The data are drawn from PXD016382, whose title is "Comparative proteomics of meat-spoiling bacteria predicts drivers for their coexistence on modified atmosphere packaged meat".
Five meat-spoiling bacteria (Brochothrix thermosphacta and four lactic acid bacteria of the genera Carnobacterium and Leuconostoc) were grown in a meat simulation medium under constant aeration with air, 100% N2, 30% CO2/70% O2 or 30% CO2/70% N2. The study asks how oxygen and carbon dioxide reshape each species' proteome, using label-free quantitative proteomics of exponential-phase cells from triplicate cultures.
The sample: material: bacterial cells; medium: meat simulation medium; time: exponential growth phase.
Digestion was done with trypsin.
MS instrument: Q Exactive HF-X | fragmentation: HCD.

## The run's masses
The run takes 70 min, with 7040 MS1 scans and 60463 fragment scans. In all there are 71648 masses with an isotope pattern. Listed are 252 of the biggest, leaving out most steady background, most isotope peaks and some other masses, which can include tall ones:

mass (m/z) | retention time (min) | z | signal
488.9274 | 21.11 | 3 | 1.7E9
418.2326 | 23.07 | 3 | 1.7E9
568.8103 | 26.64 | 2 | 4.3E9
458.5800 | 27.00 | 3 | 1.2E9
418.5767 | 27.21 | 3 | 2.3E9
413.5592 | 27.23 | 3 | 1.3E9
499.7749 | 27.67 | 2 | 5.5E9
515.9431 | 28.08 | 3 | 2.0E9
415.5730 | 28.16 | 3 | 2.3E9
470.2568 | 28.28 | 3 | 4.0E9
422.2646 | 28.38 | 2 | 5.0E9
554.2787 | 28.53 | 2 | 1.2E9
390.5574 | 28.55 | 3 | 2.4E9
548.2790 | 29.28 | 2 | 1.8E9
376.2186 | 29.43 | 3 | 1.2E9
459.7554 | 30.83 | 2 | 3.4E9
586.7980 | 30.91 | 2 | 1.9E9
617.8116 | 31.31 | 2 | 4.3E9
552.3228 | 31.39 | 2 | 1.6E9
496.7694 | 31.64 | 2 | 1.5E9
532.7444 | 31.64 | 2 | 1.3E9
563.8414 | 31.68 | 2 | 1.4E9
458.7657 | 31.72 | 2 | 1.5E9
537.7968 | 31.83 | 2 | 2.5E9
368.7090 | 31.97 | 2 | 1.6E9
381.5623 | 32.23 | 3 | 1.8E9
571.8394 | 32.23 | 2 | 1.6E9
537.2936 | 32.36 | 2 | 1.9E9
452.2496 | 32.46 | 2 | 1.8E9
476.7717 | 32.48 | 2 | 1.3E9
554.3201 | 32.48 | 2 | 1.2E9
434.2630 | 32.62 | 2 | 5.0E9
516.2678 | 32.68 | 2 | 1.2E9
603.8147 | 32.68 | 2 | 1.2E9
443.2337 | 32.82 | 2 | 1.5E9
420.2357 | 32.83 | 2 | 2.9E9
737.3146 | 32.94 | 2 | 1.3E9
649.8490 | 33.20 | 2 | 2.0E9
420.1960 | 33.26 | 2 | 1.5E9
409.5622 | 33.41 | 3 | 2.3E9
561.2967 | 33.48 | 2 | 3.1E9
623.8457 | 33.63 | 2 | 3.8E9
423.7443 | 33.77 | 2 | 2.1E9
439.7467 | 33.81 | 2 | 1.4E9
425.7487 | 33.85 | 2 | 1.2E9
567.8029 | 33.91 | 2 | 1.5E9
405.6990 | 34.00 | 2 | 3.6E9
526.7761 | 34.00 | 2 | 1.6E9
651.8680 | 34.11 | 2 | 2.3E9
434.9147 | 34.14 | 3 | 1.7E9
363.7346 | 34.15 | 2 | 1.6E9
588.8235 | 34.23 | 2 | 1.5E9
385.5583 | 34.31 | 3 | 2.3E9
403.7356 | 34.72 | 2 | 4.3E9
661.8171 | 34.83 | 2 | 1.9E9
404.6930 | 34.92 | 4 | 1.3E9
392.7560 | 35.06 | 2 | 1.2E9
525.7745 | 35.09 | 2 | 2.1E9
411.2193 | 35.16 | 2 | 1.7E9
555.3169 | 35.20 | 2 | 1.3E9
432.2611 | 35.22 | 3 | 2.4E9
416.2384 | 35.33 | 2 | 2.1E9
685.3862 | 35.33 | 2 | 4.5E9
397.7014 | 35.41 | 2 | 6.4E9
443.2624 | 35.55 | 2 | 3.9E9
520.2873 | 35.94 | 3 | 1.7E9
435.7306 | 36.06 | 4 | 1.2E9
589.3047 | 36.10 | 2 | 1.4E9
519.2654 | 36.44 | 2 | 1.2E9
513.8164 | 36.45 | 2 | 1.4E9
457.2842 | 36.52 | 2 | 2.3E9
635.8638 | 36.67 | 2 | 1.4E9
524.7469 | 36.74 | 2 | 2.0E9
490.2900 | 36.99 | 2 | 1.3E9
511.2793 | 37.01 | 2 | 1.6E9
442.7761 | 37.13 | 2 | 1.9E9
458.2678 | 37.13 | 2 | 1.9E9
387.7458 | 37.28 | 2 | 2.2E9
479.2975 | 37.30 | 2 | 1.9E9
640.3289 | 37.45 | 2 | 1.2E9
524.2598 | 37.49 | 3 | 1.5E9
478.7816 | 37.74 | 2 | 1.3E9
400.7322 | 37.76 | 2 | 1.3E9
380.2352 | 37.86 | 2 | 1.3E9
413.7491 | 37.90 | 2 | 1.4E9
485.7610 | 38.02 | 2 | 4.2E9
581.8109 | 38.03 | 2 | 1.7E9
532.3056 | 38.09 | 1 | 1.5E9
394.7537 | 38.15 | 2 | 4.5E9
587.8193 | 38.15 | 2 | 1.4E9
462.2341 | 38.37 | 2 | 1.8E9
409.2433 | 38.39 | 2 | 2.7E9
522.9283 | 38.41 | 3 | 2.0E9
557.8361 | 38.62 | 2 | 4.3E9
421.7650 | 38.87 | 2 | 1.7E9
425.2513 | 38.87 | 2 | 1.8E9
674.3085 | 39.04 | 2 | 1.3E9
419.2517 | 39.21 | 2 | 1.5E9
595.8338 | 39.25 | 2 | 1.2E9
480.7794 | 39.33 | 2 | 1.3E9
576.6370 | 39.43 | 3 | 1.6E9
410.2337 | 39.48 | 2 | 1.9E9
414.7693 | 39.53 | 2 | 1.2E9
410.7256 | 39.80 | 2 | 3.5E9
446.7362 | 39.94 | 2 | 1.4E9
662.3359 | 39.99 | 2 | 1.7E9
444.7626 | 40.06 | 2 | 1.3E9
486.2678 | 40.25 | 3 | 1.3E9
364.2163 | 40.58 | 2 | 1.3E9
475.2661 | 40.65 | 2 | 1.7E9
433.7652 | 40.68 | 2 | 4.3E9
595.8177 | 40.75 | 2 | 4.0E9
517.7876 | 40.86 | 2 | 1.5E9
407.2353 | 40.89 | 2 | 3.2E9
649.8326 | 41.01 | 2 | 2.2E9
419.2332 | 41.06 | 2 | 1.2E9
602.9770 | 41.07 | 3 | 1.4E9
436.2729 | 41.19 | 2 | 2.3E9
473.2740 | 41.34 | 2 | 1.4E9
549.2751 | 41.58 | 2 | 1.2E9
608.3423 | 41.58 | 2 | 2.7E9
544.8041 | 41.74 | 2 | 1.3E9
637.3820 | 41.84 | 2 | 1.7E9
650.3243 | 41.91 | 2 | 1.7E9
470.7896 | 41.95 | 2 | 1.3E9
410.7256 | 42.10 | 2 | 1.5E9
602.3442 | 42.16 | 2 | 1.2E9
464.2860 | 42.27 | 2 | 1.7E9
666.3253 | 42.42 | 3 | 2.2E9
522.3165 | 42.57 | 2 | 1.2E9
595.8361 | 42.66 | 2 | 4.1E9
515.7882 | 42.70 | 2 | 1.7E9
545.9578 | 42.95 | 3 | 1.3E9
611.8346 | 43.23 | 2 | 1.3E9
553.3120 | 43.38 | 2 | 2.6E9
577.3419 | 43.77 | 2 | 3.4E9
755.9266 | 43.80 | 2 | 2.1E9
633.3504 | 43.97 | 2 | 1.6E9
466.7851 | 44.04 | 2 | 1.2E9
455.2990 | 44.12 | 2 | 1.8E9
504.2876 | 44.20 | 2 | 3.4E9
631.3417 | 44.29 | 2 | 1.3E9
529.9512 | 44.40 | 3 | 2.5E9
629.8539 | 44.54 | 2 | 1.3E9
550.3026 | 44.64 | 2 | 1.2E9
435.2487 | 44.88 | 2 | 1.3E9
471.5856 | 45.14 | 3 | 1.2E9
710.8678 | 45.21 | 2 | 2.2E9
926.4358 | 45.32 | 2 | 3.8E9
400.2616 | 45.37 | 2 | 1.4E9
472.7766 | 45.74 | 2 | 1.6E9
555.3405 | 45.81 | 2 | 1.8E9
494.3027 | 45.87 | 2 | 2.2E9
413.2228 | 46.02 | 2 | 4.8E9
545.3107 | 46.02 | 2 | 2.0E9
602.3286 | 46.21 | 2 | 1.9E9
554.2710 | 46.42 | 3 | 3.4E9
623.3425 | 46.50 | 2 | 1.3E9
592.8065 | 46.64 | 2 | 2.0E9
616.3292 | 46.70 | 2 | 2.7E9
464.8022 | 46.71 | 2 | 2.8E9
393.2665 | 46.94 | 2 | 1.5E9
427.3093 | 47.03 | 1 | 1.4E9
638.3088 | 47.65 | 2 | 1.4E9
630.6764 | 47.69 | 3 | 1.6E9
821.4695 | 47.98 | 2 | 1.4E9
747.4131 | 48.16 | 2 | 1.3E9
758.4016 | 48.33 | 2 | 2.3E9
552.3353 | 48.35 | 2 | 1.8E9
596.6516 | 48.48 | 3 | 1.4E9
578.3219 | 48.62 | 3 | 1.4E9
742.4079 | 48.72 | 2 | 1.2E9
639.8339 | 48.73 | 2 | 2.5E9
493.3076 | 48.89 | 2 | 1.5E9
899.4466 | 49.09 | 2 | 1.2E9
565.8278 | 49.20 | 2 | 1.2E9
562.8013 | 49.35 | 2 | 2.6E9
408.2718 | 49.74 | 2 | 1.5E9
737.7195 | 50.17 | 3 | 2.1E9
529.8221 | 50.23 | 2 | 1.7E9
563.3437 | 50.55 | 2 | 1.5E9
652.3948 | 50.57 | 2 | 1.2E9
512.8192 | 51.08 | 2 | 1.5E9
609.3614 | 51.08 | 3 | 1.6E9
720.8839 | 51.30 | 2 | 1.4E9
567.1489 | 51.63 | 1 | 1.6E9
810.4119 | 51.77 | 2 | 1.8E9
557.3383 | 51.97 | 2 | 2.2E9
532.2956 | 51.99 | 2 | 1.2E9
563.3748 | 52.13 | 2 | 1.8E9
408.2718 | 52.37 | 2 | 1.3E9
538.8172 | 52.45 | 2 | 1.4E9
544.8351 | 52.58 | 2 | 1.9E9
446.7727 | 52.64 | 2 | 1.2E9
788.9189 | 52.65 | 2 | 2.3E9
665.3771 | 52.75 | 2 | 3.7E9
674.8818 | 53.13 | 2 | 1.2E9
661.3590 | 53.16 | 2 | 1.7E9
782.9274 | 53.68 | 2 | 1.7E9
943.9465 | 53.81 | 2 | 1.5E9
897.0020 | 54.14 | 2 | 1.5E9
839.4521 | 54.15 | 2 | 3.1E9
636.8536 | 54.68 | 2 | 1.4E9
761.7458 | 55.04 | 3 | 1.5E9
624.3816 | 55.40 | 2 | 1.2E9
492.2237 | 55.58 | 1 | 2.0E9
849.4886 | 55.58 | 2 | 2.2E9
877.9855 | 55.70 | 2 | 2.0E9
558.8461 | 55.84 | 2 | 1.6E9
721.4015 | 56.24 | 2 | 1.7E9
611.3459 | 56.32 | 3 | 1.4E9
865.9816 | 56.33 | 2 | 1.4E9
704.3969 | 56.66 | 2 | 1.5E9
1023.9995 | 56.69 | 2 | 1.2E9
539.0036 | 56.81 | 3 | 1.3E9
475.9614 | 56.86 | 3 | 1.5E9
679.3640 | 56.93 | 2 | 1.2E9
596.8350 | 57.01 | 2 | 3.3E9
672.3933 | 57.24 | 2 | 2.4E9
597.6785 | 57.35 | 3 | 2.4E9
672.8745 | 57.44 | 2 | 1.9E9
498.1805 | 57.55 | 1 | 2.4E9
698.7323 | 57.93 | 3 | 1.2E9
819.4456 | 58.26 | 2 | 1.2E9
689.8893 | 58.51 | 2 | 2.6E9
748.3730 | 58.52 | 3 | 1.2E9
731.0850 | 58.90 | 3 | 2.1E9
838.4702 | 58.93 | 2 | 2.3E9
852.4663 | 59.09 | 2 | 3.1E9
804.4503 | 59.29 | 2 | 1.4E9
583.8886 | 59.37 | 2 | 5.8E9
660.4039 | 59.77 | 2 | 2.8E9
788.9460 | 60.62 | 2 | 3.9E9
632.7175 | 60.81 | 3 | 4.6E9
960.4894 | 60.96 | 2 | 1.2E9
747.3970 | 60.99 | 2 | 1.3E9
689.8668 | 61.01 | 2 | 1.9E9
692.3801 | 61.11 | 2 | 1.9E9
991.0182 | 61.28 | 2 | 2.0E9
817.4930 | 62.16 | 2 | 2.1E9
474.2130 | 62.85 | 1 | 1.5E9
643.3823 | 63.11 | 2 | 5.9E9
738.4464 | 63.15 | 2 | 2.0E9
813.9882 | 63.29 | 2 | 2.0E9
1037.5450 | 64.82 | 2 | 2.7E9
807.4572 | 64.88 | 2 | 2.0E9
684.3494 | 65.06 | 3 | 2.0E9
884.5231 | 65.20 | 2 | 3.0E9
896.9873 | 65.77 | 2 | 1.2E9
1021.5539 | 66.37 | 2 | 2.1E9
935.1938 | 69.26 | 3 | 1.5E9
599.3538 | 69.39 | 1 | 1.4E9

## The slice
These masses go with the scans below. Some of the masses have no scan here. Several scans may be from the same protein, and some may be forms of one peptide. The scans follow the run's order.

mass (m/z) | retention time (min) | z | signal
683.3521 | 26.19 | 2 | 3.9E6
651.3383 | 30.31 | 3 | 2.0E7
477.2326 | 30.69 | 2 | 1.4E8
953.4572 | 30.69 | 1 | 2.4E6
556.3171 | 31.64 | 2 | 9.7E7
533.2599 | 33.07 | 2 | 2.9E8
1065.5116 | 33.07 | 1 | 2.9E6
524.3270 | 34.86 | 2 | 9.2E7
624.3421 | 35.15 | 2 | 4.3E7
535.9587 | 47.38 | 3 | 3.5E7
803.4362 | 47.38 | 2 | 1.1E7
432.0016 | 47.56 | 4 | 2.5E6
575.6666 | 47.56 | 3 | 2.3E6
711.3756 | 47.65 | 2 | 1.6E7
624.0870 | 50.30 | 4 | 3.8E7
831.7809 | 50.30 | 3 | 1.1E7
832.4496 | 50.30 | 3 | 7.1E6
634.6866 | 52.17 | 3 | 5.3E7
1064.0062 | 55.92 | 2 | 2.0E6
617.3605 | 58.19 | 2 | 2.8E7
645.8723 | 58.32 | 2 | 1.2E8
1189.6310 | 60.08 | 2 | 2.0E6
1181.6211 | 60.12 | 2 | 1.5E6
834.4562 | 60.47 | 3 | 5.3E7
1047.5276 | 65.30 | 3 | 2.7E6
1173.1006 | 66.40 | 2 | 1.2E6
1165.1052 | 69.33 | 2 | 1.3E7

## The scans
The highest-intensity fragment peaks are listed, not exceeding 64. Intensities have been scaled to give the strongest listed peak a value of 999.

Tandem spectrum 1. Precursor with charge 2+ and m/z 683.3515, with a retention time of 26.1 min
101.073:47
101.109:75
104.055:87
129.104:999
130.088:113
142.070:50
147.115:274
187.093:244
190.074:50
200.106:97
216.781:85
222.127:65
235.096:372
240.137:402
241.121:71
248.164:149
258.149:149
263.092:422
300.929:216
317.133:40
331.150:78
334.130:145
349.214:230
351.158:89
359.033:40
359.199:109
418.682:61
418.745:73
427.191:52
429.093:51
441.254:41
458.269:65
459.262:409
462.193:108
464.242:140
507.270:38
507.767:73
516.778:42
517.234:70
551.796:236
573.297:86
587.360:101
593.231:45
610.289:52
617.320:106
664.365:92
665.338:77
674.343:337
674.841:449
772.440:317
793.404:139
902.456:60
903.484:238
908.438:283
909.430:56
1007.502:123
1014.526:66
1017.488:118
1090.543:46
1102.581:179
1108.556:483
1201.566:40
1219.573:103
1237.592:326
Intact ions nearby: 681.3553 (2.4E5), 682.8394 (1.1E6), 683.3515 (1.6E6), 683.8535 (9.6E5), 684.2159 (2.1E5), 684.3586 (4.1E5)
Best candidate: KETVDETVDTTK (0.99)
From: Protein GrpE (grpE, A0A1D2LDY7)
Annotated peaks:
| m/z | ion |
|---|---|
| 101.109 | a1 |
| 129.104 | y1-18 |
| 130.088 | y1-17 |
| 147.115 | y1 |
| 240.137 | b2-18 |
| 241.121 | b2-17 |
| 248.164 | y2 |
| 258.149 | b2 |
| 349.214 | y3 |
| 359.199 | b3 |
| 458.269 | b4 |
| 464.242 | y4 |
| 573.297 | b5 |
| 610.289 | b11(2+) |
| 664.365 | y6 |
| 674.343 | parent-18(2+) |
| 674.841 | parent-17(2+) |
| 793.404 | y7 |
| 902.456 | b8 |
| 908.438 | y8 |
| 1007.502 | y9 |
| 1017.488 | b9 |
| 1090.543 | y10-18 |
| 1108.556 | y10 |
| 1201.566 | b11-18 |
| 1219.573 | b11 |
| 1237.592 | y11 |

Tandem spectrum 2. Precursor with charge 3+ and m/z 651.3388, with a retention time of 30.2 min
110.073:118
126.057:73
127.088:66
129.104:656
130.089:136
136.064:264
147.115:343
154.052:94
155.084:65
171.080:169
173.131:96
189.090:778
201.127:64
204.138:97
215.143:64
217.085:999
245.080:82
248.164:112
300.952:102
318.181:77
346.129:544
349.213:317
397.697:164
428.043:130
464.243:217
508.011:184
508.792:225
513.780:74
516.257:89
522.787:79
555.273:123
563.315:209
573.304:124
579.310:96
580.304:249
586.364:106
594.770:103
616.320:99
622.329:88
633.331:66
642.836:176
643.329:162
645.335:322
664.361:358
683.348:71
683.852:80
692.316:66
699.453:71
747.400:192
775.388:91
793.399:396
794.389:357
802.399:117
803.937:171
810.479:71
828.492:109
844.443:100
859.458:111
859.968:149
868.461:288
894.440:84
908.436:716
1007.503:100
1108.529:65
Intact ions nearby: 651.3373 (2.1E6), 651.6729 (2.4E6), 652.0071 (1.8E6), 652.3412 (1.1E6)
Against scan 1, this peptide measures about 586.31 Da heavier. Recurring here: that scan's y1, y2, y3, y4, y6, y7, y8 and y9.
Best candidate: SEEIKKETVDETVDTTK (0.99)
From: Protein GrpE (grpE, A0A1D2LDY7)
Annotated peaks:
| m/z | ion |
|---|---|
| 129.104 | y1-18 |
| 130.089 | y1-17 |
| 147.115 | y1 |
| 173.131 | internal-TV-28 |
| 189.090 | a2 |
| 201.127 | internal-TV |
| 217.085 | b2 |
| 245.080 | internal-DE |
| 248.164 | y2 |
| 346.129 | b3 |
| 349.213 | y3 |
| 464.243 | y4 |
| 513.780 | b9-18(2+) |
| 522.787 | b9(2+) |
| 563.315 | y5 |
| 579.310 | y15(3+) |
| 580.304 | b10(2+) |
| 622.329 | y16(3+) |
| 645.335 | parent-18(3+) |
| 664.361 | y6 |
| 683.348 | y12(2+) |
| 683.852 | y12(2+) isotope |
| 747.400 | y13(2+) |
| 775.388 | y7-18 |
| 793.399 | y7 |
| 802.399 | b14(2+) |
| 803.937 | y14(2+) |
| 859.458 | y15-18(2+) |
| 868.461 | y15(2+) |
| 894.440 | b16-18(2+) |
| 908.436 | y8 |
| 1007.503 | y9 |

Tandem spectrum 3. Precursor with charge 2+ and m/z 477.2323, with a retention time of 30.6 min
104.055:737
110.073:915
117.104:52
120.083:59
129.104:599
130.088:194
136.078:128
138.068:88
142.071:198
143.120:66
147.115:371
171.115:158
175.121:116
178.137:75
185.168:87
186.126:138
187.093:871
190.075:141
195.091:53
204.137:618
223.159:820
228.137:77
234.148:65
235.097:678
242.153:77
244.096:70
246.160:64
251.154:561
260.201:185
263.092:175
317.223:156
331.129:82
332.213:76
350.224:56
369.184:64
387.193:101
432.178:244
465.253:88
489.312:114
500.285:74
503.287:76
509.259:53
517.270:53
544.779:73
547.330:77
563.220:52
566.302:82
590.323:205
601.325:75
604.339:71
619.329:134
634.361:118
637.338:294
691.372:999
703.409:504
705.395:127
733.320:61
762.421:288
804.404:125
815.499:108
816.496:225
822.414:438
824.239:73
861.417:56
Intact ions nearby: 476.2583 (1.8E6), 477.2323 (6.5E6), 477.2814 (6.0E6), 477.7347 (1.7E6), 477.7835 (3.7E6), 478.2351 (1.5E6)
Best candidate: MMTSNEIK (0.99)
From: 3-hydroxyacyl-[acyl-carrier-protein] dehydratase FabZ (fabZ, A0A1D2K5T4)
Annotated peaks:
| m/z | ion |
|---|---|
| 104.055 | imm(M) |
| 129.104 | y1-18 |
| 130.088 | y1-17 |
| 147.115 | y1 |
| 235.097 | a2 |
| 260.201 | y2 |
| 263.092 | b2 |
| 331.129 | internal-SNE |
| 432.178 | internal-TSNE |
| 503.287 | y4 |
| 590.323 | y5 |
| 691.372 | y6 |
| 804.404 | y7-18 |
| 822.414 | y7 |
Looks chimeric with: HIVDTAIGK (2+), giving y2 204.137, b2 251.154, y3 317.223, b3 350.224, b4 465.253, y5 489.312, b5 566.302, y6 604.339, b6 637.338, y7 703.409, y8 816.496

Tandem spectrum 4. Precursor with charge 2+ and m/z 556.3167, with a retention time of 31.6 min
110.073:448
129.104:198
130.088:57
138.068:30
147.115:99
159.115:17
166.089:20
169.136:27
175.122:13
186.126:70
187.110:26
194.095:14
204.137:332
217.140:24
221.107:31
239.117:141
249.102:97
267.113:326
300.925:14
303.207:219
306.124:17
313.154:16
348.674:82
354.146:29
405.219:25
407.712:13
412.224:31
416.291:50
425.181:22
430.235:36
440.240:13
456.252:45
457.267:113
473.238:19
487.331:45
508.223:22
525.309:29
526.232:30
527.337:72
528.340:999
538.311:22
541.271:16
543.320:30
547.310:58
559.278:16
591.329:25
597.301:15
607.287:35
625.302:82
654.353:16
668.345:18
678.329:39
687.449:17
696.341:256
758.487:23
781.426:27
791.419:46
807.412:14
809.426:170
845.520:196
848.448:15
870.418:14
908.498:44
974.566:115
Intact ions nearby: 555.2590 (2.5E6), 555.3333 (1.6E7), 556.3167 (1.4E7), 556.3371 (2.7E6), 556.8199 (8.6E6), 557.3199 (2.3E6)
Best candidate: HESATVAIVGK (0.99)
From: Putative enzyme structurally related to dihydroxyacetone/glyceraldehyde kinase (yloV, A0A2X0SGJ7)
Annotated peaks:
| m/z | ion |
|---|---|
| 110.073 | imm(H) |
| 129.104 | y1-18 |
| 130.088 | y1-17 |
| 147.115 | y1 |
| 186.126 | y2-18 |
| 187.110 | y2-17 |
| 204.137 | y2 |
| 239.117 | a2 |
| 249.102 | b2-18 |
| 267.113 | b2 |
| 303.207 | y3 |
| 313.154 | b6(2+) |
| 348.674 | b7(2+) |
| 354.146 | b3 |
| 405.219 | b8(2+) |
| 416.291 | y4 |
| 425.181 | b4 |
| 487.331 | y5 |
| 508.223 | b5-18 |
| 526.232 | b5 |
| 547.310 | parent-18(2+) |
| 607.287 | b6-18 |
| 625.302 | b6 |
| 668.345 | a7 |
| 678.329 | b7-18 |
| 687.449 | y7 |
| 696.341 | b7 |
| 758.487 | y8 |
| 781.426 | a8 |
| 791.419 | b8-18 |
| 809.426 | b8 |
| 845.520 | y9 |
| 908.498 | b9 |
| 974.566 | y10 |

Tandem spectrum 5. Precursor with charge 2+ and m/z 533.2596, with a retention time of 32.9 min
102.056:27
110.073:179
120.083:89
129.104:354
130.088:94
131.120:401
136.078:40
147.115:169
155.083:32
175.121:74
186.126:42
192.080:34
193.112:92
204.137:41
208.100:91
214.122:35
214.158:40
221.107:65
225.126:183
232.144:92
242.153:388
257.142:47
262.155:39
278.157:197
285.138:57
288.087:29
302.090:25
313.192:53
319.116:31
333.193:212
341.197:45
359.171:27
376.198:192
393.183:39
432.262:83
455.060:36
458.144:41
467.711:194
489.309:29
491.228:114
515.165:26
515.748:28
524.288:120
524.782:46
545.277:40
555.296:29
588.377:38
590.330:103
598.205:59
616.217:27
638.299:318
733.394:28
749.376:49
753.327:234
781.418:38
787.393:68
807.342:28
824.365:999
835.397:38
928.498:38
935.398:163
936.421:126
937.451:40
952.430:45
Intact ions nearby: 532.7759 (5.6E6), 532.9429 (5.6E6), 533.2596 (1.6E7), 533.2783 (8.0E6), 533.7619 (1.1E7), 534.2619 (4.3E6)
Best candidate: LQADFDNSR (0.99)
From: Protein GrpE (grpE, A0A1D2LDY7)
Annotated peaks:
| m/z | ion |
|---|---|
| 120.083 | imm(F) |
| 175.121 | y1 |
| 214.158 | a2 |
| 225.126 | b2-17 |
| 242.153 | b2 |
| 262.155 | y2 |
| 313.192 | b3 |
| 359.171 | y3-17 |
| 376.198 | y3 |
| 467.711 | y8-18(2+) |
| 491.228 | y4 |
| 638.299 | y5 |
| 753.327 | y6 |
| 807.342 | y7-17 |
| 824.365 | y7 |
| 935.398 | y8-17 |
| 952.430 | y8 |

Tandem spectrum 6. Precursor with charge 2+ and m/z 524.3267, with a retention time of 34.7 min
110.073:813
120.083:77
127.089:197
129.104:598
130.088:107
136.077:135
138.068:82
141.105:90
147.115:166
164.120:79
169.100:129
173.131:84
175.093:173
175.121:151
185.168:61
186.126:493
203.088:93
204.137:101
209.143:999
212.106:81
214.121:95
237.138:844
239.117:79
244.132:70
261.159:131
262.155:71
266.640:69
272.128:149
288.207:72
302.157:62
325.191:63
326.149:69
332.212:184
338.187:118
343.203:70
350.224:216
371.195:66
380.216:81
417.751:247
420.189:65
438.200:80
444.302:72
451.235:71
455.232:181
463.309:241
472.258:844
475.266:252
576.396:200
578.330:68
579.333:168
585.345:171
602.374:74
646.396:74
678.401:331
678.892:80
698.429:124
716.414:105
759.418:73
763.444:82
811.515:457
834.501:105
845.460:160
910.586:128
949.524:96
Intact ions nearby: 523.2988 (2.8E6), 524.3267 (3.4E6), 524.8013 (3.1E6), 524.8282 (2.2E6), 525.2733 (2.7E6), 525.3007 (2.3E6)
Best candidate: HVIILPNNK (0.99)
From: Putative enzyme structurally related to dihydroxyacetone/glyceraldehyde kinase (yloV, A0A2X0SGJ7)
Annotated peaks:
| m/z | ion |
|---|---|
| 110.073 | imm(H) |
| 129.104 | y1-18 |
| 130.088 | y1-17 |
| 147.115 | y1 |
| 209.143 | a2 |
| 212.106 | internal-PN |
| 237.138 | b2 |
| 244.132 | y2-17 |
| 261.159 | y2 |
| 325.191 | internal-LPN |
| 326.149 | internal-PNN |
| 332.212 | b3-18 |
| 350.224 | b3 |
| 455.232 | y4-17 |
| 463.309 | b4 |
| 472.258 | y4 |
| 576.396 | b5 |
| 585.345 | y5 |
| 698.429 | y6 |
| 811.515 | y7 |
| 910.586 | y8 |
Looks chimeric with: VDGVVKFER (2+), giving y1 175.121, b3 272.128, b4 371.195, y3 451.235, y4 579.333, y5 678.401, y8 949.524

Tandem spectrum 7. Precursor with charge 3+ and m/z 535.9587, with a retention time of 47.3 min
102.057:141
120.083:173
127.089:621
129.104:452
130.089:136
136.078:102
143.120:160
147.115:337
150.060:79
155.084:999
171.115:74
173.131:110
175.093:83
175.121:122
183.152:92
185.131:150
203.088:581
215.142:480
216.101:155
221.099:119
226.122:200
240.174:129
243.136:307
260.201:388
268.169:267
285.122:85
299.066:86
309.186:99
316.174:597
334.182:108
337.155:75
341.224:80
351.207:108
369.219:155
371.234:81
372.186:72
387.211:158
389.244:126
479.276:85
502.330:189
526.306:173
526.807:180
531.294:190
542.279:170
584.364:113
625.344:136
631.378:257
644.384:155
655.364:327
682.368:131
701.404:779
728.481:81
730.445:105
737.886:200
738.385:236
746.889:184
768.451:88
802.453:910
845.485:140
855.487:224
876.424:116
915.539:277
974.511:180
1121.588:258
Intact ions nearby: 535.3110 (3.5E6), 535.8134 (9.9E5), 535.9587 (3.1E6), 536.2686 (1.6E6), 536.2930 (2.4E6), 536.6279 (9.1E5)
Best candidate: IENKFEDVEIEIK (0.99)
From: Putative enzyme structurally related to dihydroxyacetone/glyceraldehyde kinase (yloV, A0A2X0SGJ7)
Annotated peaks:
| m/z | ion |
|---|---|
| 102.057 | imm(E) |
| 120.083 | imm(F) |
| 129.104 | y1-18 |
| 130.089 | y1-17 |
| 147.115 | y1 |
| 215.142 | a2 |
| 243.136 | b2 |
| 260.201 | y2 |
| 371.234 | y3-18 |
| 389.244 | y3 |
| 502.330 | y4 |
| 625.344 | y10(2+) |
| 631.378 | y5 |
| 682.368 | y11(2+) |
| 730.445 | y6 |
| 737.886 | y12-18(2+) |
| 738.385 | y12-18(2+) isotope |
| 746.889 | y12(2+) |
| 876.424 | b7 |
| 974.511 | y8 |
| 1121.588 | y9 |
Looks chimeric with: GPLTGLENIR (2+), giving b2 155.084, y1 175.121, b3 268.169, b4 369.219, y4 531.294, y5 644.384, y6 701.404, y7 802.453, y8 915.539

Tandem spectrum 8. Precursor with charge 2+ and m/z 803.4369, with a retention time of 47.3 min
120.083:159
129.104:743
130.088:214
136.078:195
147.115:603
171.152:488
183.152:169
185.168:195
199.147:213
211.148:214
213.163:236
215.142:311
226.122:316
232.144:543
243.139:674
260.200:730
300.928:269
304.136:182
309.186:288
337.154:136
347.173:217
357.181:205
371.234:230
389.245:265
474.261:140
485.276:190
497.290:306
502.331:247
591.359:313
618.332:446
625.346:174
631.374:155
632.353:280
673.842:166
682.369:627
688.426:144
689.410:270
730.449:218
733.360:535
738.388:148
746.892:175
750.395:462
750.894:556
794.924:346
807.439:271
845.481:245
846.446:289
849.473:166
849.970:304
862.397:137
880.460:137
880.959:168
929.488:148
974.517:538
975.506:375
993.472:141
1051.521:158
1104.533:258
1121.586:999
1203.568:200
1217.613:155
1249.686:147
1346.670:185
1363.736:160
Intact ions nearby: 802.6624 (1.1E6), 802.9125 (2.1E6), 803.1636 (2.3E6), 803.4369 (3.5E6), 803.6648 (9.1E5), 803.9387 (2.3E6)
The same neutral mass as scan 7, at another charge and at about the same time. Shared peaks include that scan's y4, y5, y6, y8, y9, y10(2+), y11(2+) and y12(2+).
Best candidate: IENKFEDVEIEIK (0.99)
From: Putative enzyme structurally related to dihydroxyacetone/glyceraldehyde kinase (yloV, A0A2X0SGJ7)
Annotated peaks:
| m/z | ion |
|---|---|
| 120.083 | imm(F) |
| 129.104 | y1-18 |
| 130.088 | y1-17 |
| 147.115 | y1 |
| 215.142 | a2 |
| 243.139 | b2 |
| 260.200 | y2 |
| 357.181 | b3 |
| 371.234 | y3-18 |
| 389.245 | y3 |
| 485.276 | b4 |
| 502.331 | y4 |
| 625.346 | y10(2+) |
| 631.374 | y5 |
| 632.353 | b5 |
| 673.842 | b11(2+) |
| 682.369 | y11(2+) |
| 730.449 | y6 |
| 746.892 | y12(2+) |
| 794.924 | parent-17(2+) |
| 845.481 | y7 |
| 974.517 | y8 |
| 1104.533 | b9 |
| 1121.586 | y9 |
| 1217.613 | b10 |
| 1249.686 | y10 |
| 1346.670 | b11 |
| 1363.736 | y11 |

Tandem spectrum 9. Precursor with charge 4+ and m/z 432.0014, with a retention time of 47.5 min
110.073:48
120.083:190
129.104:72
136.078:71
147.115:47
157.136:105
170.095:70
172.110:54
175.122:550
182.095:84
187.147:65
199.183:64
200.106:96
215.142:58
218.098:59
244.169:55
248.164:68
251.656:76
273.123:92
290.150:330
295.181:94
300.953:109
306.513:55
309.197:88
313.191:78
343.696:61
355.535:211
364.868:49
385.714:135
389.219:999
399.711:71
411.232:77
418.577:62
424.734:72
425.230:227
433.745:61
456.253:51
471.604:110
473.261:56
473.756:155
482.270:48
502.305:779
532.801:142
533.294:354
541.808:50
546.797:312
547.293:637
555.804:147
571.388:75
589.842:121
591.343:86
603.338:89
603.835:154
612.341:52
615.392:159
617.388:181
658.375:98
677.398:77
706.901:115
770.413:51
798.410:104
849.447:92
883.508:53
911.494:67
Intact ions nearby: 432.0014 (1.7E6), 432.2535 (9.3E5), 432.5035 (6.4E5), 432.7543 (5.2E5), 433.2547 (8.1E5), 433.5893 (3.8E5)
Best candidate: QALPHRYPFLLVDR (0.99)
From: 3-hydroxyacyl-[acyl-carrier-protein] dehydratase FabZ (fabZ, A0A1D2K5T4)
Annotated peaks:
| m/z | ion |
|---|---|
| 110.073 | imm(H) |
| 120.083 | imm(F) |
| 136.078 | imm(Y) |
| 172.110 | a2 |
| 175.122 | y1 |
| 182.095 | b2-18 |
| 200.106 | b2 |
| 251.656 | y4(2+) |
| 273.123 | y2-17 |
| 290.150 | y2 |
| 295.181 | b3-18 |
| 313.191 | b3 |
| 343.696 | b6-17(2+) |
| 389.219 | y3 |
| 424.734 | b7-18(2+) |
| 425.230 | b7-17(2+) |
| 433.745 | b7(2+) |
| 471.604 | y11(3+) |
| 473.261 | b8-18(2+) |
| 473.756 | b8-17(2+) |
| 482.270 | b8(2+) |
| 502.305 | y4 |
| 546.797 | b9-18(2+) |
| 547.293 | b9-17(2+) |
| 555.804 | b9(2+) |
| 589.842 | y9(2+) |
| 603.338 | b10-18(2+) |
| 603.835 | b10-17(2+) |
| 612.341 | b10(2+) |
| 615.392 | y5 |
| 658.375 | y10(2+) |
| 706.901 | y11(2+) |
| 798.410 | internal-PHRYPF |
| 849.447 | b7-17 |

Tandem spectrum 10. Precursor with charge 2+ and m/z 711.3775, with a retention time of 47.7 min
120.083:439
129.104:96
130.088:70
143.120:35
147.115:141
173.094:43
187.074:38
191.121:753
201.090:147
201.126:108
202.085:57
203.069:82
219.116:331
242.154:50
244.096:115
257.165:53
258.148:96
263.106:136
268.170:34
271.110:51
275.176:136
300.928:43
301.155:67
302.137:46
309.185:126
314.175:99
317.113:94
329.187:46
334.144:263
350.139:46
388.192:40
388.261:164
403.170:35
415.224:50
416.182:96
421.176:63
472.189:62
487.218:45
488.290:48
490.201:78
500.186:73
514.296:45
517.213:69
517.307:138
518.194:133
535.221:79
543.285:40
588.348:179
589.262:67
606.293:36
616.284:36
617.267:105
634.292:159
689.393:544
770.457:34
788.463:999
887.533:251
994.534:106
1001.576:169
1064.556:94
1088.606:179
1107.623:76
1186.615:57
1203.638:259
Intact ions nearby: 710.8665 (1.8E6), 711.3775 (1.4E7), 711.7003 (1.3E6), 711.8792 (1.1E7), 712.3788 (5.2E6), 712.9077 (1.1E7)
Best candidate: AFDSNVVTAELQK (0.99)
From: Protein GrpE (grpE, A0A1D2LDY7)
Annotated peaks:
| m/z | ion |
|---|---|
| 120.083 | imm(F) |
| 129.104 | y1-18 |
| 130.088 | y1-17 |
| 147.115 | y1 |
| 173.094 | internal-TA |
| 191.121 | a2 |
| 201.090 | internal-AE |
| 201.126 | internal-VT |
| 202.085 | internal-SN |
| 203.069 | internal-DS |
| 219.116 | b2 |
| 242.154 | internal-LQ |
| 257.165 | y2-18 |
| 258.148 | y2-17 |
| 263.106 | internal-FD |
| 275.176 | y2 |
| 301.155 | internal-SNV |
| 302.137 | internal-TAE |
| 314.175 | internal-AEL |
| 317.113 | internal-DSN |
| 334.144 | b3 |
| 350.139 | internal-FDS |
| 388.261 | y3 |
| 403.170 | b4-18 |
| 415.224 | internal-TAEL |
| 416.182 | internal-DSNV |
| 421.176 | b4 |
| 517.213 | b5-18 |
| 517.307 | y4 |
| 518.194 | b5-17 |
| 535.221 | b5 |
| 588.348 | y5 |
| 606.293 | a6 |
| 616.284 | b6-18 |
| 617.267 | b6-17 |
| 634.292 | b6 |
| 689.393 | y6 |
| 770.457 | y7-18 |
| 788.463 | y7 |
| 887.533 | y8 |
| 1001.576 | y9 |
| 1088.606 | y10 |
| 1186.615 | y11-17 |
| 1203.638 | y11 |

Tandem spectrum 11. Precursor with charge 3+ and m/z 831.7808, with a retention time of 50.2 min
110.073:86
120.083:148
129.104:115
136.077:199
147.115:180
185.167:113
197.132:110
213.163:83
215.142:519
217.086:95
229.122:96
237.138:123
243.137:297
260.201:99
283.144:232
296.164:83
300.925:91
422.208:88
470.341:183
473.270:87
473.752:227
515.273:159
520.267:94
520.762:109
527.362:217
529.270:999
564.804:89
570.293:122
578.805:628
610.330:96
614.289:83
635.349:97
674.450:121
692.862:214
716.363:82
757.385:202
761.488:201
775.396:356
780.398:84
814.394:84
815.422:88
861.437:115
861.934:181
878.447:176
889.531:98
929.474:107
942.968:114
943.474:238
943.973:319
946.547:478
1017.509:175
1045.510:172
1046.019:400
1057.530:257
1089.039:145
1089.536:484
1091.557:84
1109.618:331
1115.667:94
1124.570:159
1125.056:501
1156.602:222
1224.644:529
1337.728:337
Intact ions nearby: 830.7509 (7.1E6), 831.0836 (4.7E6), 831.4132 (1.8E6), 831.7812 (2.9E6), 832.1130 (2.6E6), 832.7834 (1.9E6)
Best candidate: VHVHSNTPGQVIDYGQSFGPLLK (0.99)
From: Putative enzyme structurally related to dihydroxyacetone/glyceraldehyde kinase (yloV, A0A2X0SGJ7)
Annotated peaks:
| m/z | ion |
|---|---|
| 110.073 | imm(H) |
| 120.083 | imm(F) |
| 129.104 | y1-18 |
| 136.077 | imm(Y) |
| 147.115 | y1 |
| 185.167 | internal-VI-28 |
| 213.163 | internal-VI |
| 229.122 | internal-ID |
| 237.138 | b2 |
| 260.201 | y2 |
| 283.144 | internal-PGQ |
| 470.341 | y4 |
| 473.270 | b4 |
| 520.267 | b10-18(2+) |
| 520.762 | b10-17(2+) |
| 527.362 | y5 |
| 529.270 | b10(2+) |
| 570.293 | b11-17(2+) |
| 578.805 | b11(2+) |
| 610.330 | internal-PGQVID |
| 635.349 | b12(2+) |
| 692.862 | b13(2+) |
| 757.385 | b7-18 |
| 775.396 | b7 |
| 889.531 | y8 |
| 929.474 | b9 |
| 946.547 | y9 |
| 1057.530 | b10 |
| 1109.618 | y10 |
| 1156.602 | b11 |
| 1224.644 | y11 |
| 1337.728 | y12 |

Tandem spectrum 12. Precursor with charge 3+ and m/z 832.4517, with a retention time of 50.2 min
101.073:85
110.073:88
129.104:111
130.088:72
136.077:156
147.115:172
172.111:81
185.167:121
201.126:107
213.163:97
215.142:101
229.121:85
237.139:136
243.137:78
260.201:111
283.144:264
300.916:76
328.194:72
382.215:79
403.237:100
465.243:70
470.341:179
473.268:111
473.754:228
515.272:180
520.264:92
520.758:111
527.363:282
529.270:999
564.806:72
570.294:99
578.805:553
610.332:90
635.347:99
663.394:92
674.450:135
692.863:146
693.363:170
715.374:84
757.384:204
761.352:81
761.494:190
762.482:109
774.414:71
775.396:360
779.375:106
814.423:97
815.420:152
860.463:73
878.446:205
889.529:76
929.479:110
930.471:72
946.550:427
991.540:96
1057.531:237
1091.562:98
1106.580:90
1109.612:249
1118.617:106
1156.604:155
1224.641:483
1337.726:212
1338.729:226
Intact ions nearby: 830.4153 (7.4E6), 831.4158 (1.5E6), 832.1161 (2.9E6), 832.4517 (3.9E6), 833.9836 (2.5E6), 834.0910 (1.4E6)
Best candidate: VHVHSNTPGQVIDYGQSFGPLLK with an M+2 precursor (0.99)
From: Putative enzyme structurally related to dihydroxyacetone/glyceraldehyde kinase (yloV, A0A2X0SGJ7)
Annotated peaks:
| m/z | ion |
|---|---|
| 101.073 | imm(Q) |
| 110.073 | imm(H) |
| 129.104 | y1-18 |
| 130.088 | y1-17 |
| 136.077 | imm(Y) |
| 147.115 | y1 |
| 185.167 | internal-VI-28 |
| 201.126 | internal-ID-28 |
| 213.163 | internal-VI |
| 229.121 | internal-ID |
| 237.139 | b2 |
| 260.201 | y2 |
| 283.144 | internal-PGQ |
| 328.194 | internal-VID |
| 382.215 | internal-PGQV |
| 465.243 | b9(2+) |
| 470.341 | y4 |
| 473.268 | b4 |
| 520.264 | b10-18(2+) |
| 520.758 | b10-17(2+) |
| 527.363 | y5 |
| 529.270 | b10(2+) |
| 570.294 | b11-17(2+) |
| 578.805 | b11(2+) |
| 610.332 | internal-PGQVID |
| 635.347 | b12(2+) |
| 692.863 | b13(2+) |
| 693.363 | b13(2+) isotope |
| 757.384 | b7-18 |
| 774.414 | y14-17(2+) |
| 775.396 | b7 |
| 889.529 | y8 |
| 929.479 | b9 |
| 946.550 | y9 |
| 1057.531 | b10 |
| 1109.612 | y10 |
| 1156.604 | b11 |
| 1224.641 | y11 |
| 1337.726 | y12 |
| 1338.729 | y12 isotope |

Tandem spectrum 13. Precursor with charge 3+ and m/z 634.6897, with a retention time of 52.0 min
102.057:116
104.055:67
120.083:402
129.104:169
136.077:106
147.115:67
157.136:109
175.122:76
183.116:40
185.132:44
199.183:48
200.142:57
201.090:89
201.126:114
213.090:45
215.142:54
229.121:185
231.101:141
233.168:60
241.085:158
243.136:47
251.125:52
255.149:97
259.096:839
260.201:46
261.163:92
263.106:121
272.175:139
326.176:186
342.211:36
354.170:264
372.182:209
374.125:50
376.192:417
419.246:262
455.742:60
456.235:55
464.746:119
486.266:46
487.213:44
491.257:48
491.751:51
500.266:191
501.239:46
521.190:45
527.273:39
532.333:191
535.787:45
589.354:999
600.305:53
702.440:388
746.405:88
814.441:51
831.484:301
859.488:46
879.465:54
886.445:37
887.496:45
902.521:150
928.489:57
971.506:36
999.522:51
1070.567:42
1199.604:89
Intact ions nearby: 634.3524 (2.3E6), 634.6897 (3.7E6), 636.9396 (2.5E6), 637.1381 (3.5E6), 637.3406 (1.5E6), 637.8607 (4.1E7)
Best candidate: none found

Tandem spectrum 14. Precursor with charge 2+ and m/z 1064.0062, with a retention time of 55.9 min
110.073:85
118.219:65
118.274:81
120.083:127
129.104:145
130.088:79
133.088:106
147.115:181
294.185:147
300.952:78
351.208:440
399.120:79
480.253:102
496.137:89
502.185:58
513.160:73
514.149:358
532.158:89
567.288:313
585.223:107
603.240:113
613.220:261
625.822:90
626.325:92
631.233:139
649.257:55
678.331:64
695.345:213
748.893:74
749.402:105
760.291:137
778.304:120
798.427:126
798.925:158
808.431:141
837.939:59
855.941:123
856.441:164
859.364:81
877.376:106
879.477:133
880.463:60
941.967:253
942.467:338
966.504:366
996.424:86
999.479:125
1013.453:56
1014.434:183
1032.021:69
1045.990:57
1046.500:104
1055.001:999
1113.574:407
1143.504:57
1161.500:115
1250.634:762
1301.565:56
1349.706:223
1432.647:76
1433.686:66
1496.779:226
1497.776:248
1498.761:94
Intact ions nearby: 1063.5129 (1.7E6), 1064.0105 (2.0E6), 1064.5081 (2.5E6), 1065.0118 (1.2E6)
Best candidate: unidentified

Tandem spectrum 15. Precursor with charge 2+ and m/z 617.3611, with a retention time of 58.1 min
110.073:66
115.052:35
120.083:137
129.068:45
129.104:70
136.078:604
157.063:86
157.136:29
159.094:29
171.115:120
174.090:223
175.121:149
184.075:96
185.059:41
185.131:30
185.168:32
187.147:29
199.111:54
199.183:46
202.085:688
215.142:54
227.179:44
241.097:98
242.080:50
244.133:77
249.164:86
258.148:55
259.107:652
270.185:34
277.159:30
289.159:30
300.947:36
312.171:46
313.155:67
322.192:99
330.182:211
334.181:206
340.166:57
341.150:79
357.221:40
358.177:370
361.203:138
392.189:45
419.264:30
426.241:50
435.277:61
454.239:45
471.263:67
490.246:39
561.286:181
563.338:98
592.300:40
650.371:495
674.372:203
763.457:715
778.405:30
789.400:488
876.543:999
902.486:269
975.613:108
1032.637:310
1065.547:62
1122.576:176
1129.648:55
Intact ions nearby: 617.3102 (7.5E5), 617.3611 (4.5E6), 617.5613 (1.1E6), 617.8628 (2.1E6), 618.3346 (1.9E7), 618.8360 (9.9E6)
Best candidate: NSGVILSQLFR (0.90); NSGVILSQIFR (0.05)
From: Putative enzyme structurally related to dihydroxyacetone/glyceraldehyde kinase (yloV, A0A2X0SGJ7)
Annotated peaks for the leading candidate:
| m/z | ion |
|---|---|
| 120.083 | imm(F) |
| 174.090 | a2 |
| 175.121 | y1 |
| 184.075 | b2-18 |
| 185.059 | b2-17 |
| 199.183 | internal-IL-28 |
| 202.085 | b2 |
| 227.179 | internal-IL |
| 241.097 | b3-18 |
| 242.080 | b3-17 |
| 244.133 | internal-SGV |
| 259.107 | b3 |
| 270.185 | internal-GVI |
| 322.192 | y2 |
| 330.182 | a4 |
| 340.166 | b4-18 |
| 341.150 | b4-17 |
| 357.221 | internal-SGVI |
| 358.177 | b4 |
| 435.277 | y3 |
| 454.239 | b5-17 |
| 471.263 | b5 |
| 563.338 | y4 |
| 650.371 | y5 |
| 763.457 | y6 |
| 876.543 | y7 |
| 975.613 | y8 |
| 1032.637 | y9 |

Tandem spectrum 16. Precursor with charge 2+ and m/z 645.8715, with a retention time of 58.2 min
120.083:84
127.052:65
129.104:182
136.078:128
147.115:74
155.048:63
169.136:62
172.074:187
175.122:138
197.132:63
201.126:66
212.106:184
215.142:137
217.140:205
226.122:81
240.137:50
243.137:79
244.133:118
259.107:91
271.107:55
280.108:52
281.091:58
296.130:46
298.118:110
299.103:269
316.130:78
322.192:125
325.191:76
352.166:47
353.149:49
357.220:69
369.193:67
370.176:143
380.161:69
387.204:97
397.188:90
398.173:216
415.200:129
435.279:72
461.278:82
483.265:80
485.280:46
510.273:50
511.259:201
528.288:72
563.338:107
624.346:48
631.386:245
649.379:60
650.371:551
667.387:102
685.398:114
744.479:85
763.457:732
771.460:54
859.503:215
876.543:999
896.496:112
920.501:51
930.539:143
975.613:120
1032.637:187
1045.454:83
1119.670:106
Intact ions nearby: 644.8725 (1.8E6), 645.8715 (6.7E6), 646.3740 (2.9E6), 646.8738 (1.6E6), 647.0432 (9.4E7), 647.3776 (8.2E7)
Relative to scan 15, the neutral mass is about 57.02 Da heavier. The peaks in common include that scan's y2, y3, y4, y5, y6, y7, y8 and y9. Moved by the same mass: scan 15's b2 to 259.107 (b3 here), b3 to 316.130 (b4 here), b4 to 415.200 (b5 here), b5 to 528.288 (b6 here).
Best candidate: GNSGVILSQLFR (0.95)
From: Putative enzyme structurally related to dihydroxyacetone/glyceraldehyde kinase (yloV, A0A2X0SGJ7)
Annotated peaks:
| m/z | ion |
|---|---|
| 120.083 | imm(F) |
| 155.048 | b2-17 |
| 172.074 | b2 |
| 175.122 | y1 |
| 201.126 | internal-LS |
| 226.122 | internal-SGV-18 |
| 244.133 | internal-SGV |
| 259.107 | b3 |
| 298.118 | b4-18 |
| 299.103 | b4-17 |
| 316.130 | b4 |
| 322.192 | y2 |
| 357.220 | internal-SGVI |
| 387.204 | a5 |
| 397.188 | b5-18 |
| 398.173 | b5-17 |
| 415.200 | b5 |
| 435.279 | y3 |
| 510.273 | b6-18 |
| 511.259 | b6-17 |
| 528.288 | b6 |
| 563.338 | y4 |
| 624.346 | b7-17 |
| 650.371 | y5 |
| 763.457 | y6 |
| 876.543 | y7 |
| 975.613 | y8 |
| 1032.637 | y9 |
| 1119.670 | y10 |

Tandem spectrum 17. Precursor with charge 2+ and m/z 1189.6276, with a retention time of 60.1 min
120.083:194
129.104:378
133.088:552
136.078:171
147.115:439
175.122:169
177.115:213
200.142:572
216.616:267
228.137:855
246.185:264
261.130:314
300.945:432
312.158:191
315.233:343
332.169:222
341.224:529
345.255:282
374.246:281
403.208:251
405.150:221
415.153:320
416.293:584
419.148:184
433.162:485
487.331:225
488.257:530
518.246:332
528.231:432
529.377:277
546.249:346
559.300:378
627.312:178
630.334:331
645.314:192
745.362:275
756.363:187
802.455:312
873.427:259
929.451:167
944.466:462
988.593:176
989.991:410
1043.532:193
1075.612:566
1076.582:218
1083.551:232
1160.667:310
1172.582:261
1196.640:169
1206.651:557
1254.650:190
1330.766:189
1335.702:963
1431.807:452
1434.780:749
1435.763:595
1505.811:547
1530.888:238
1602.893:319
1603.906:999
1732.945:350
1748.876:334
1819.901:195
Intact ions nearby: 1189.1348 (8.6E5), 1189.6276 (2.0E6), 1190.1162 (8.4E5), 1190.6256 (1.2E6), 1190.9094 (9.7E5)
Best candidate: NIIM(+15.99)AADQAVEMSETTQIAVVK (0.90)
From: Putative enzyme structurally related to dihydroxyacetone/glyceraldehyde kinase (yloV, A0A2X0SGJ7)
Annotated peaks:
| m/z | ion |
|---|---|
| 129.104 | y1-18 |
| 147.115 | y1 |
| 200.142 | a2 |
| 228.137 | b2 |
| 246.185 | y2 |
| 261.130 | internal-IM(+15.99) |
| 332.169 | internal-IM(+15.99)A |
| 341.224 | b3 |
| 345.255 | y3 |
| 403.208 | internal-IM(+15.99)AA |
| 405.150 | internal-M(+15.99)AAD |
| 416.293 | y4 |
| 488.257 | b4 |
| 529.377 | y5 |
| 559.300 | b5 |
| 630.334 | b6 |
| 745.362 | b7 |
| 873.427 | b8 |
| 944.466 | b9 |
| 988.593 | y9 |
| 1043.532 | b10 |
| 1075.612 | y10 |
| 1172.582 | b11 |
| 1206.651 | y11 |
| 1335.702 | y12 |
| 1434.780 | y13 |
| 1505.811 | y14 |
| 1748.876 | y16 |

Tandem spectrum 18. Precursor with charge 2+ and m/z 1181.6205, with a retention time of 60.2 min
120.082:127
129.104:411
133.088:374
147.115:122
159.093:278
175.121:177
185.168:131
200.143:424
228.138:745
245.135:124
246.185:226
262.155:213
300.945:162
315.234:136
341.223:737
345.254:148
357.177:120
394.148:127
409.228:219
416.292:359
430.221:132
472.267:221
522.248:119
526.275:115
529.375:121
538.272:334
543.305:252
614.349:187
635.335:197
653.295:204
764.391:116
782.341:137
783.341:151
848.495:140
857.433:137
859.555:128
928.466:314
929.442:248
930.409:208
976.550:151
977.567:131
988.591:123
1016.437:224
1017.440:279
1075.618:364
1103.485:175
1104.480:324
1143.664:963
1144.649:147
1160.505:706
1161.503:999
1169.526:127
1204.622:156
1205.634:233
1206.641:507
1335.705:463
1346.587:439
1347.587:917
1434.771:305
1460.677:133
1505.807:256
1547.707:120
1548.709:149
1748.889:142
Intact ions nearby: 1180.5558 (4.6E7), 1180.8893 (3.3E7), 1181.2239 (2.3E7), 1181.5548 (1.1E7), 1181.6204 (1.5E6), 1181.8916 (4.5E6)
Relative to scan 17, the neutral mass is about 16.01 Da lighter. The peaks in common include that scan's y5, y9, y10, y11, y12, y13, y14 and y16. Moved by the same mass: that scan's b8 to 857.433, b9 to 928.466.
Best candidate: NIIMAADQAVEMSETTQIAVVK (0.99)
From: Putative enzyme structurally related to dihydroxyacetone/glyceraldehyde kinase (yloV, A0A2X0SGJ7)
Annotated peaks:
| m/z | ion |
|---|---|
| 129.104 | y1-18 |
| 147.115 | y1 |
| 200.143 | a2 |
| 228.138 | b2 |
| 246.185 | y2 |
| 341.223 | b3 |
| 345.254 | y3 |
| 416.292 | y4 |
| 472.267 | b4 |
| 526.275 | b5-17 |
| 529.375 | y5 |
| 543.305 | b5 |
| 614.349 | b6 |
| 857.433 | b8 |
| 928.466 | b9 |
| 988.591 | y9 |
| 1075.618 | y10 |
| 1206.641 | y11 |
| 1335.705 | y12 |
| 1434.771 | y13 |
| 1505.807 | y14 |
| 1748.889 | y16 |

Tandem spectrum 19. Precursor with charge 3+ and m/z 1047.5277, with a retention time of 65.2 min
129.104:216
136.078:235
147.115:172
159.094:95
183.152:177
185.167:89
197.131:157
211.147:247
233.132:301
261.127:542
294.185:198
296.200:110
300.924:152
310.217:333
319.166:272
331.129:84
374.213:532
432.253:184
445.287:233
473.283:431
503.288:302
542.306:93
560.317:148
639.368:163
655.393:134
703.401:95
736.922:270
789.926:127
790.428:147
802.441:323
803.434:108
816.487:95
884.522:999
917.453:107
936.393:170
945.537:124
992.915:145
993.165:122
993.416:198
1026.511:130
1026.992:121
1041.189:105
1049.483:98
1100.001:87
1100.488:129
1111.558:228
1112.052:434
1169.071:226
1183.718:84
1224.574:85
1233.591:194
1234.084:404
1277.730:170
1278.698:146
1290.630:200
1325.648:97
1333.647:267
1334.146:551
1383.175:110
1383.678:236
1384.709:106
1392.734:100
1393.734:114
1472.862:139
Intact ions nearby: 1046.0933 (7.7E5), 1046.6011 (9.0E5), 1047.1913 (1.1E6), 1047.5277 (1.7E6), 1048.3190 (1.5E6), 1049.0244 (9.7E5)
Best candidate: not identified

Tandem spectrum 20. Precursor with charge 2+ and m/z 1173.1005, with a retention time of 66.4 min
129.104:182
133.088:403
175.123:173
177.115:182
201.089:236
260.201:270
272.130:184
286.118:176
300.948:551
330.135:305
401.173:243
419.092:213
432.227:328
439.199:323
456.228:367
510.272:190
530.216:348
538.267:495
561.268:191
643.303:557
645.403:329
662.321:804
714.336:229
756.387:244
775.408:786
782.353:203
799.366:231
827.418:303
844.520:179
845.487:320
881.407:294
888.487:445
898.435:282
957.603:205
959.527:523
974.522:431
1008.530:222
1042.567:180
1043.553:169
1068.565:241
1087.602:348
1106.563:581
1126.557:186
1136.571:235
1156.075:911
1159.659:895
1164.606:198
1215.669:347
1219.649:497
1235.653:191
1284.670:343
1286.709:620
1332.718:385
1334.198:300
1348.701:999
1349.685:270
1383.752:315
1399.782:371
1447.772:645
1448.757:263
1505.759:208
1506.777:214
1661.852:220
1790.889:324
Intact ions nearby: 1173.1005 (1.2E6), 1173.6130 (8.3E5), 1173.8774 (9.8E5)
Best candidate: AVNNGVEDVVELM(+15.99)AIITEAGER (0.99)
From: Putative enzyme structurally related to dihydroxyacetone/glyceraldehyde kinase (yloV, A0A2X0SGJ7)
Annotated peaks:
| m/z | ion |
|---|---|
| 175.123 | y1 |
| 286.118 | internal-NNG |
| 401.173 | internal-GVED |
| 432.227 | y4 |
| 439.199 | b5-17 |
| 456.228 | b5 |
| 538.267 | b6-17 |
| 561.268 | y5 |
| 662.321 | y6 |
| 775.408 | y7 |
| 782.353 | b8-17 |
| 799.366 | b8 |
| 881.407 | b9-17 |
| 888.487 | y8 |
| 898.435 | b9 |
| 959.527 | y9 |
| 1042.567 | y10-64 |
| 1106.563 | y10 |
| 1126.557 | b11 |
| 1164.606 | parent-17(2+) |
| 1219.649 | y11 |
| 1348.701 | y12 |
| 1447.772 | y13 |
| 1661.852 | y15 |
| 1790.889 | y16 |

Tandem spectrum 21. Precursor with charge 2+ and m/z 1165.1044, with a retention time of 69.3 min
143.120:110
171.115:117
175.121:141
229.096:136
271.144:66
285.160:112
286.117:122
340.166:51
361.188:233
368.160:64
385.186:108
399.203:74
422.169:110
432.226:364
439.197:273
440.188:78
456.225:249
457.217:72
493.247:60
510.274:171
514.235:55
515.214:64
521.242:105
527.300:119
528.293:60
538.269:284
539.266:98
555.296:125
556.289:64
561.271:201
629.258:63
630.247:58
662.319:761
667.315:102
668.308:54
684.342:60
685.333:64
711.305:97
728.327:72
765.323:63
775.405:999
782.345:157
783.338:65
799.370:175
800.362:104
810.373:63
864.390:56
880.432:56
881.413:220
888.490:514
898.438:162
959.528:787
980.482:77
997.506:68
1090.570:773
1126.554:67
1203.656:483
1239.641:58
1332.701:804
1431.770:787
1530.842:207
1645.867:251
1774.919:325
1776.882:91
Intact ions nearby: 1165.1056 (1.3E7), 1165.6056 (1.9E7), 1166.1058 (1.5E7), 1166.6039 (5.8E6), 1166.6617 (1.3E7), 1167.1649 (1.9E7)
Relative to scan 20, the neutral mass is about 15.99 Da lighter. Shared peaks include scan 20's b11, y1, y4, y5, y6, y7, y8 and y9. Shifted by that mass: that scan's y10 to 1090.570, y11 to 1203.656, y12 to 1332.701, y13 to 1431.770, y15 to 1645.867.
Best candidate: AVNNGVEDVVELMAIITEAGER (0.99)
From: Putative enzyme structurally related to dihydroxyacetone/glyceraldehyde kinase (yloV, A0A2X0SGJ7)
Annotated peaks:
| m/z | ion |
|---|---|
| 143.120 | a2 |
| 171.115 | b2 |
| 175.121 | y1 |
| 229.096 | internal-NN |
| 271.144 | internal-NGV |
| 285.160 | b3 |
| 286.117 | internal-NNG |
| 361.188 | y3 |
| 385.186 | internal-VNNG |
| 399.203 | b4 |
| 432.226 | y4 |
| 439.197 | b5-17 |
| 456.225 | b5 |
| 527.300 | a6 |
| 538.269 | b6-17 |
| 555.296 | b6 |
| 561.271 | y5 |
| 662.319 | y6 |
| 667.315 | b7-17 |
| 684.342 | b7 |
| 775.405 | y7 |
| 782.345 | b8-17 |
| 799.370 | b8 |
| 880.432 | b9-18 |
| 881.413 | b9-17 |
| 888.490 | y8 |
| 898.438 | b9 |
| 959.528 | y9 |
| 980.482 | b10-17 |
| 997.506 | b10 |
| 1090.570 | y10 |
| 1126.554 | b11 |
| 1203.656 | y11 |
| 1239.641 | b12 |
| 1332.701 | y12 |
| 1431.770 | y13 |
| 1530.842 | y14 |
| 1645.867 | y15 |
| 1774.919 | y16 |

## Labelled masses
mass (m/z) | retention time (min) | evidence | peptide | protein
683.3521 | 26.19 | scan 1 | KETVDETVDTTK | grpE
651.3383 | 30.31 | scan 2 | SEEIKKETVDETVDTTK | grpE
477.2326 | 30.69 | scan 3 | MMTSNEIK | fabZ
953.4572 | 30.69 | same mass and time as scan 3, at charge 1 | MMTSNEIK | fabZ
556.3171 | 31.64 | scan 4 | HESATVAIVGK | yloV
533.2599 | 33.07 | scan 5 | LQADFDNSR | grpE
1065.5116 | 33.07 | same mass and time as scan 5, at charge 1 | LQADFDNSR | grpE
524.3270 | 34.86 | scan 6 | HVIILPNNK | yloV
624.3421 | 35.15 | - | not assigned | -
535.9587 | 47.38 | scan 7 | IENKFEDVEIEIK | yloV
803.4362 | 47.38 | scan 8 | IENKFEDVEIEIK | yloV
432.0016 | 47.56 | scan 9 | QALPHRYPFLLVDR | fabZ
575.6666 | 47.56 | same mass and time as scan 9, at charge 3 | QALPHRYPFLLVDR | fabZ
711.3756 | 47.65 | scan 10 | AFDSNVVTAELQK | grpE
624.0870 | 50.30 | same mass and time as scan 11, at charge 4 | VHVHSNTPGQVIDYGQSFGPLLK | yloV
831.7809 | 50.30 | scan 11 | VHVHSNTPGQVIDYGQSFGPLLK | yloV
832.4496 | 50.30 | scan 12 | VHVHSNTPGQVIDYGQSFGPLLK with an M+2 precursor | yloV
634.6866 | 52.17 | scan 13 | not assigned | -
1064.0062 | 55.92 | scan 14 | not assigned | -
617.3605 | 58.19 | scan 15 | NSGVILSQLFR | yloV
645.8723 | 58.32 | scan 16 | GNSGVILSQLFR | yloV
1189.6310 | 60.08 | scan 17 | NIIM(+15.99)AADQAVEMSETTQIAVVK | yloV
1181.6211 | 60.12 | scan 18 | NIIMAADQAVEMSETTQIAVVK | yloV
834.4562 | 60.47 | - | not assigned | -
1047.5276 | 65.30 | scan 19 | not assigned | -
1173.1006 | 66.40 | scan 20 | AVNNGVEDVVELM(+15.99)AIITEAGER | yloV
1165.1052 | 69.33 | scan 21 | AVNNGVEDVVELMAIITEAGER | yloV

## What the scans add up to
- Scans 1, 2, 5 and 10: 4 peptides of Protein GrpE (grpE, A0A1D2LDY7). These scans cover residues 2-18, 61-69 and 159-171 of its 189 residues.
- Scans 3 and 9: 2 peptides of 3-hydroxyacyl-[acyl-carrier-protein] dehydratase FabZ (fabZ, A0A1D2K5T4). These scans cover residues 1-22 of its 141 residues.
- Scans 4, 6, 7, 8, 11, 12, 15, 16, 17, 18, 20 and 21: 8 peptides of Putative enzyme structurally related to dihydroxyacetone/glyceraldehyde kinase (yloV, A0A2X0SGJ7). These scans cover residues 60-70, 82-93, 147-168, 286-308, 383-413 and 525-537 of its 551 residues.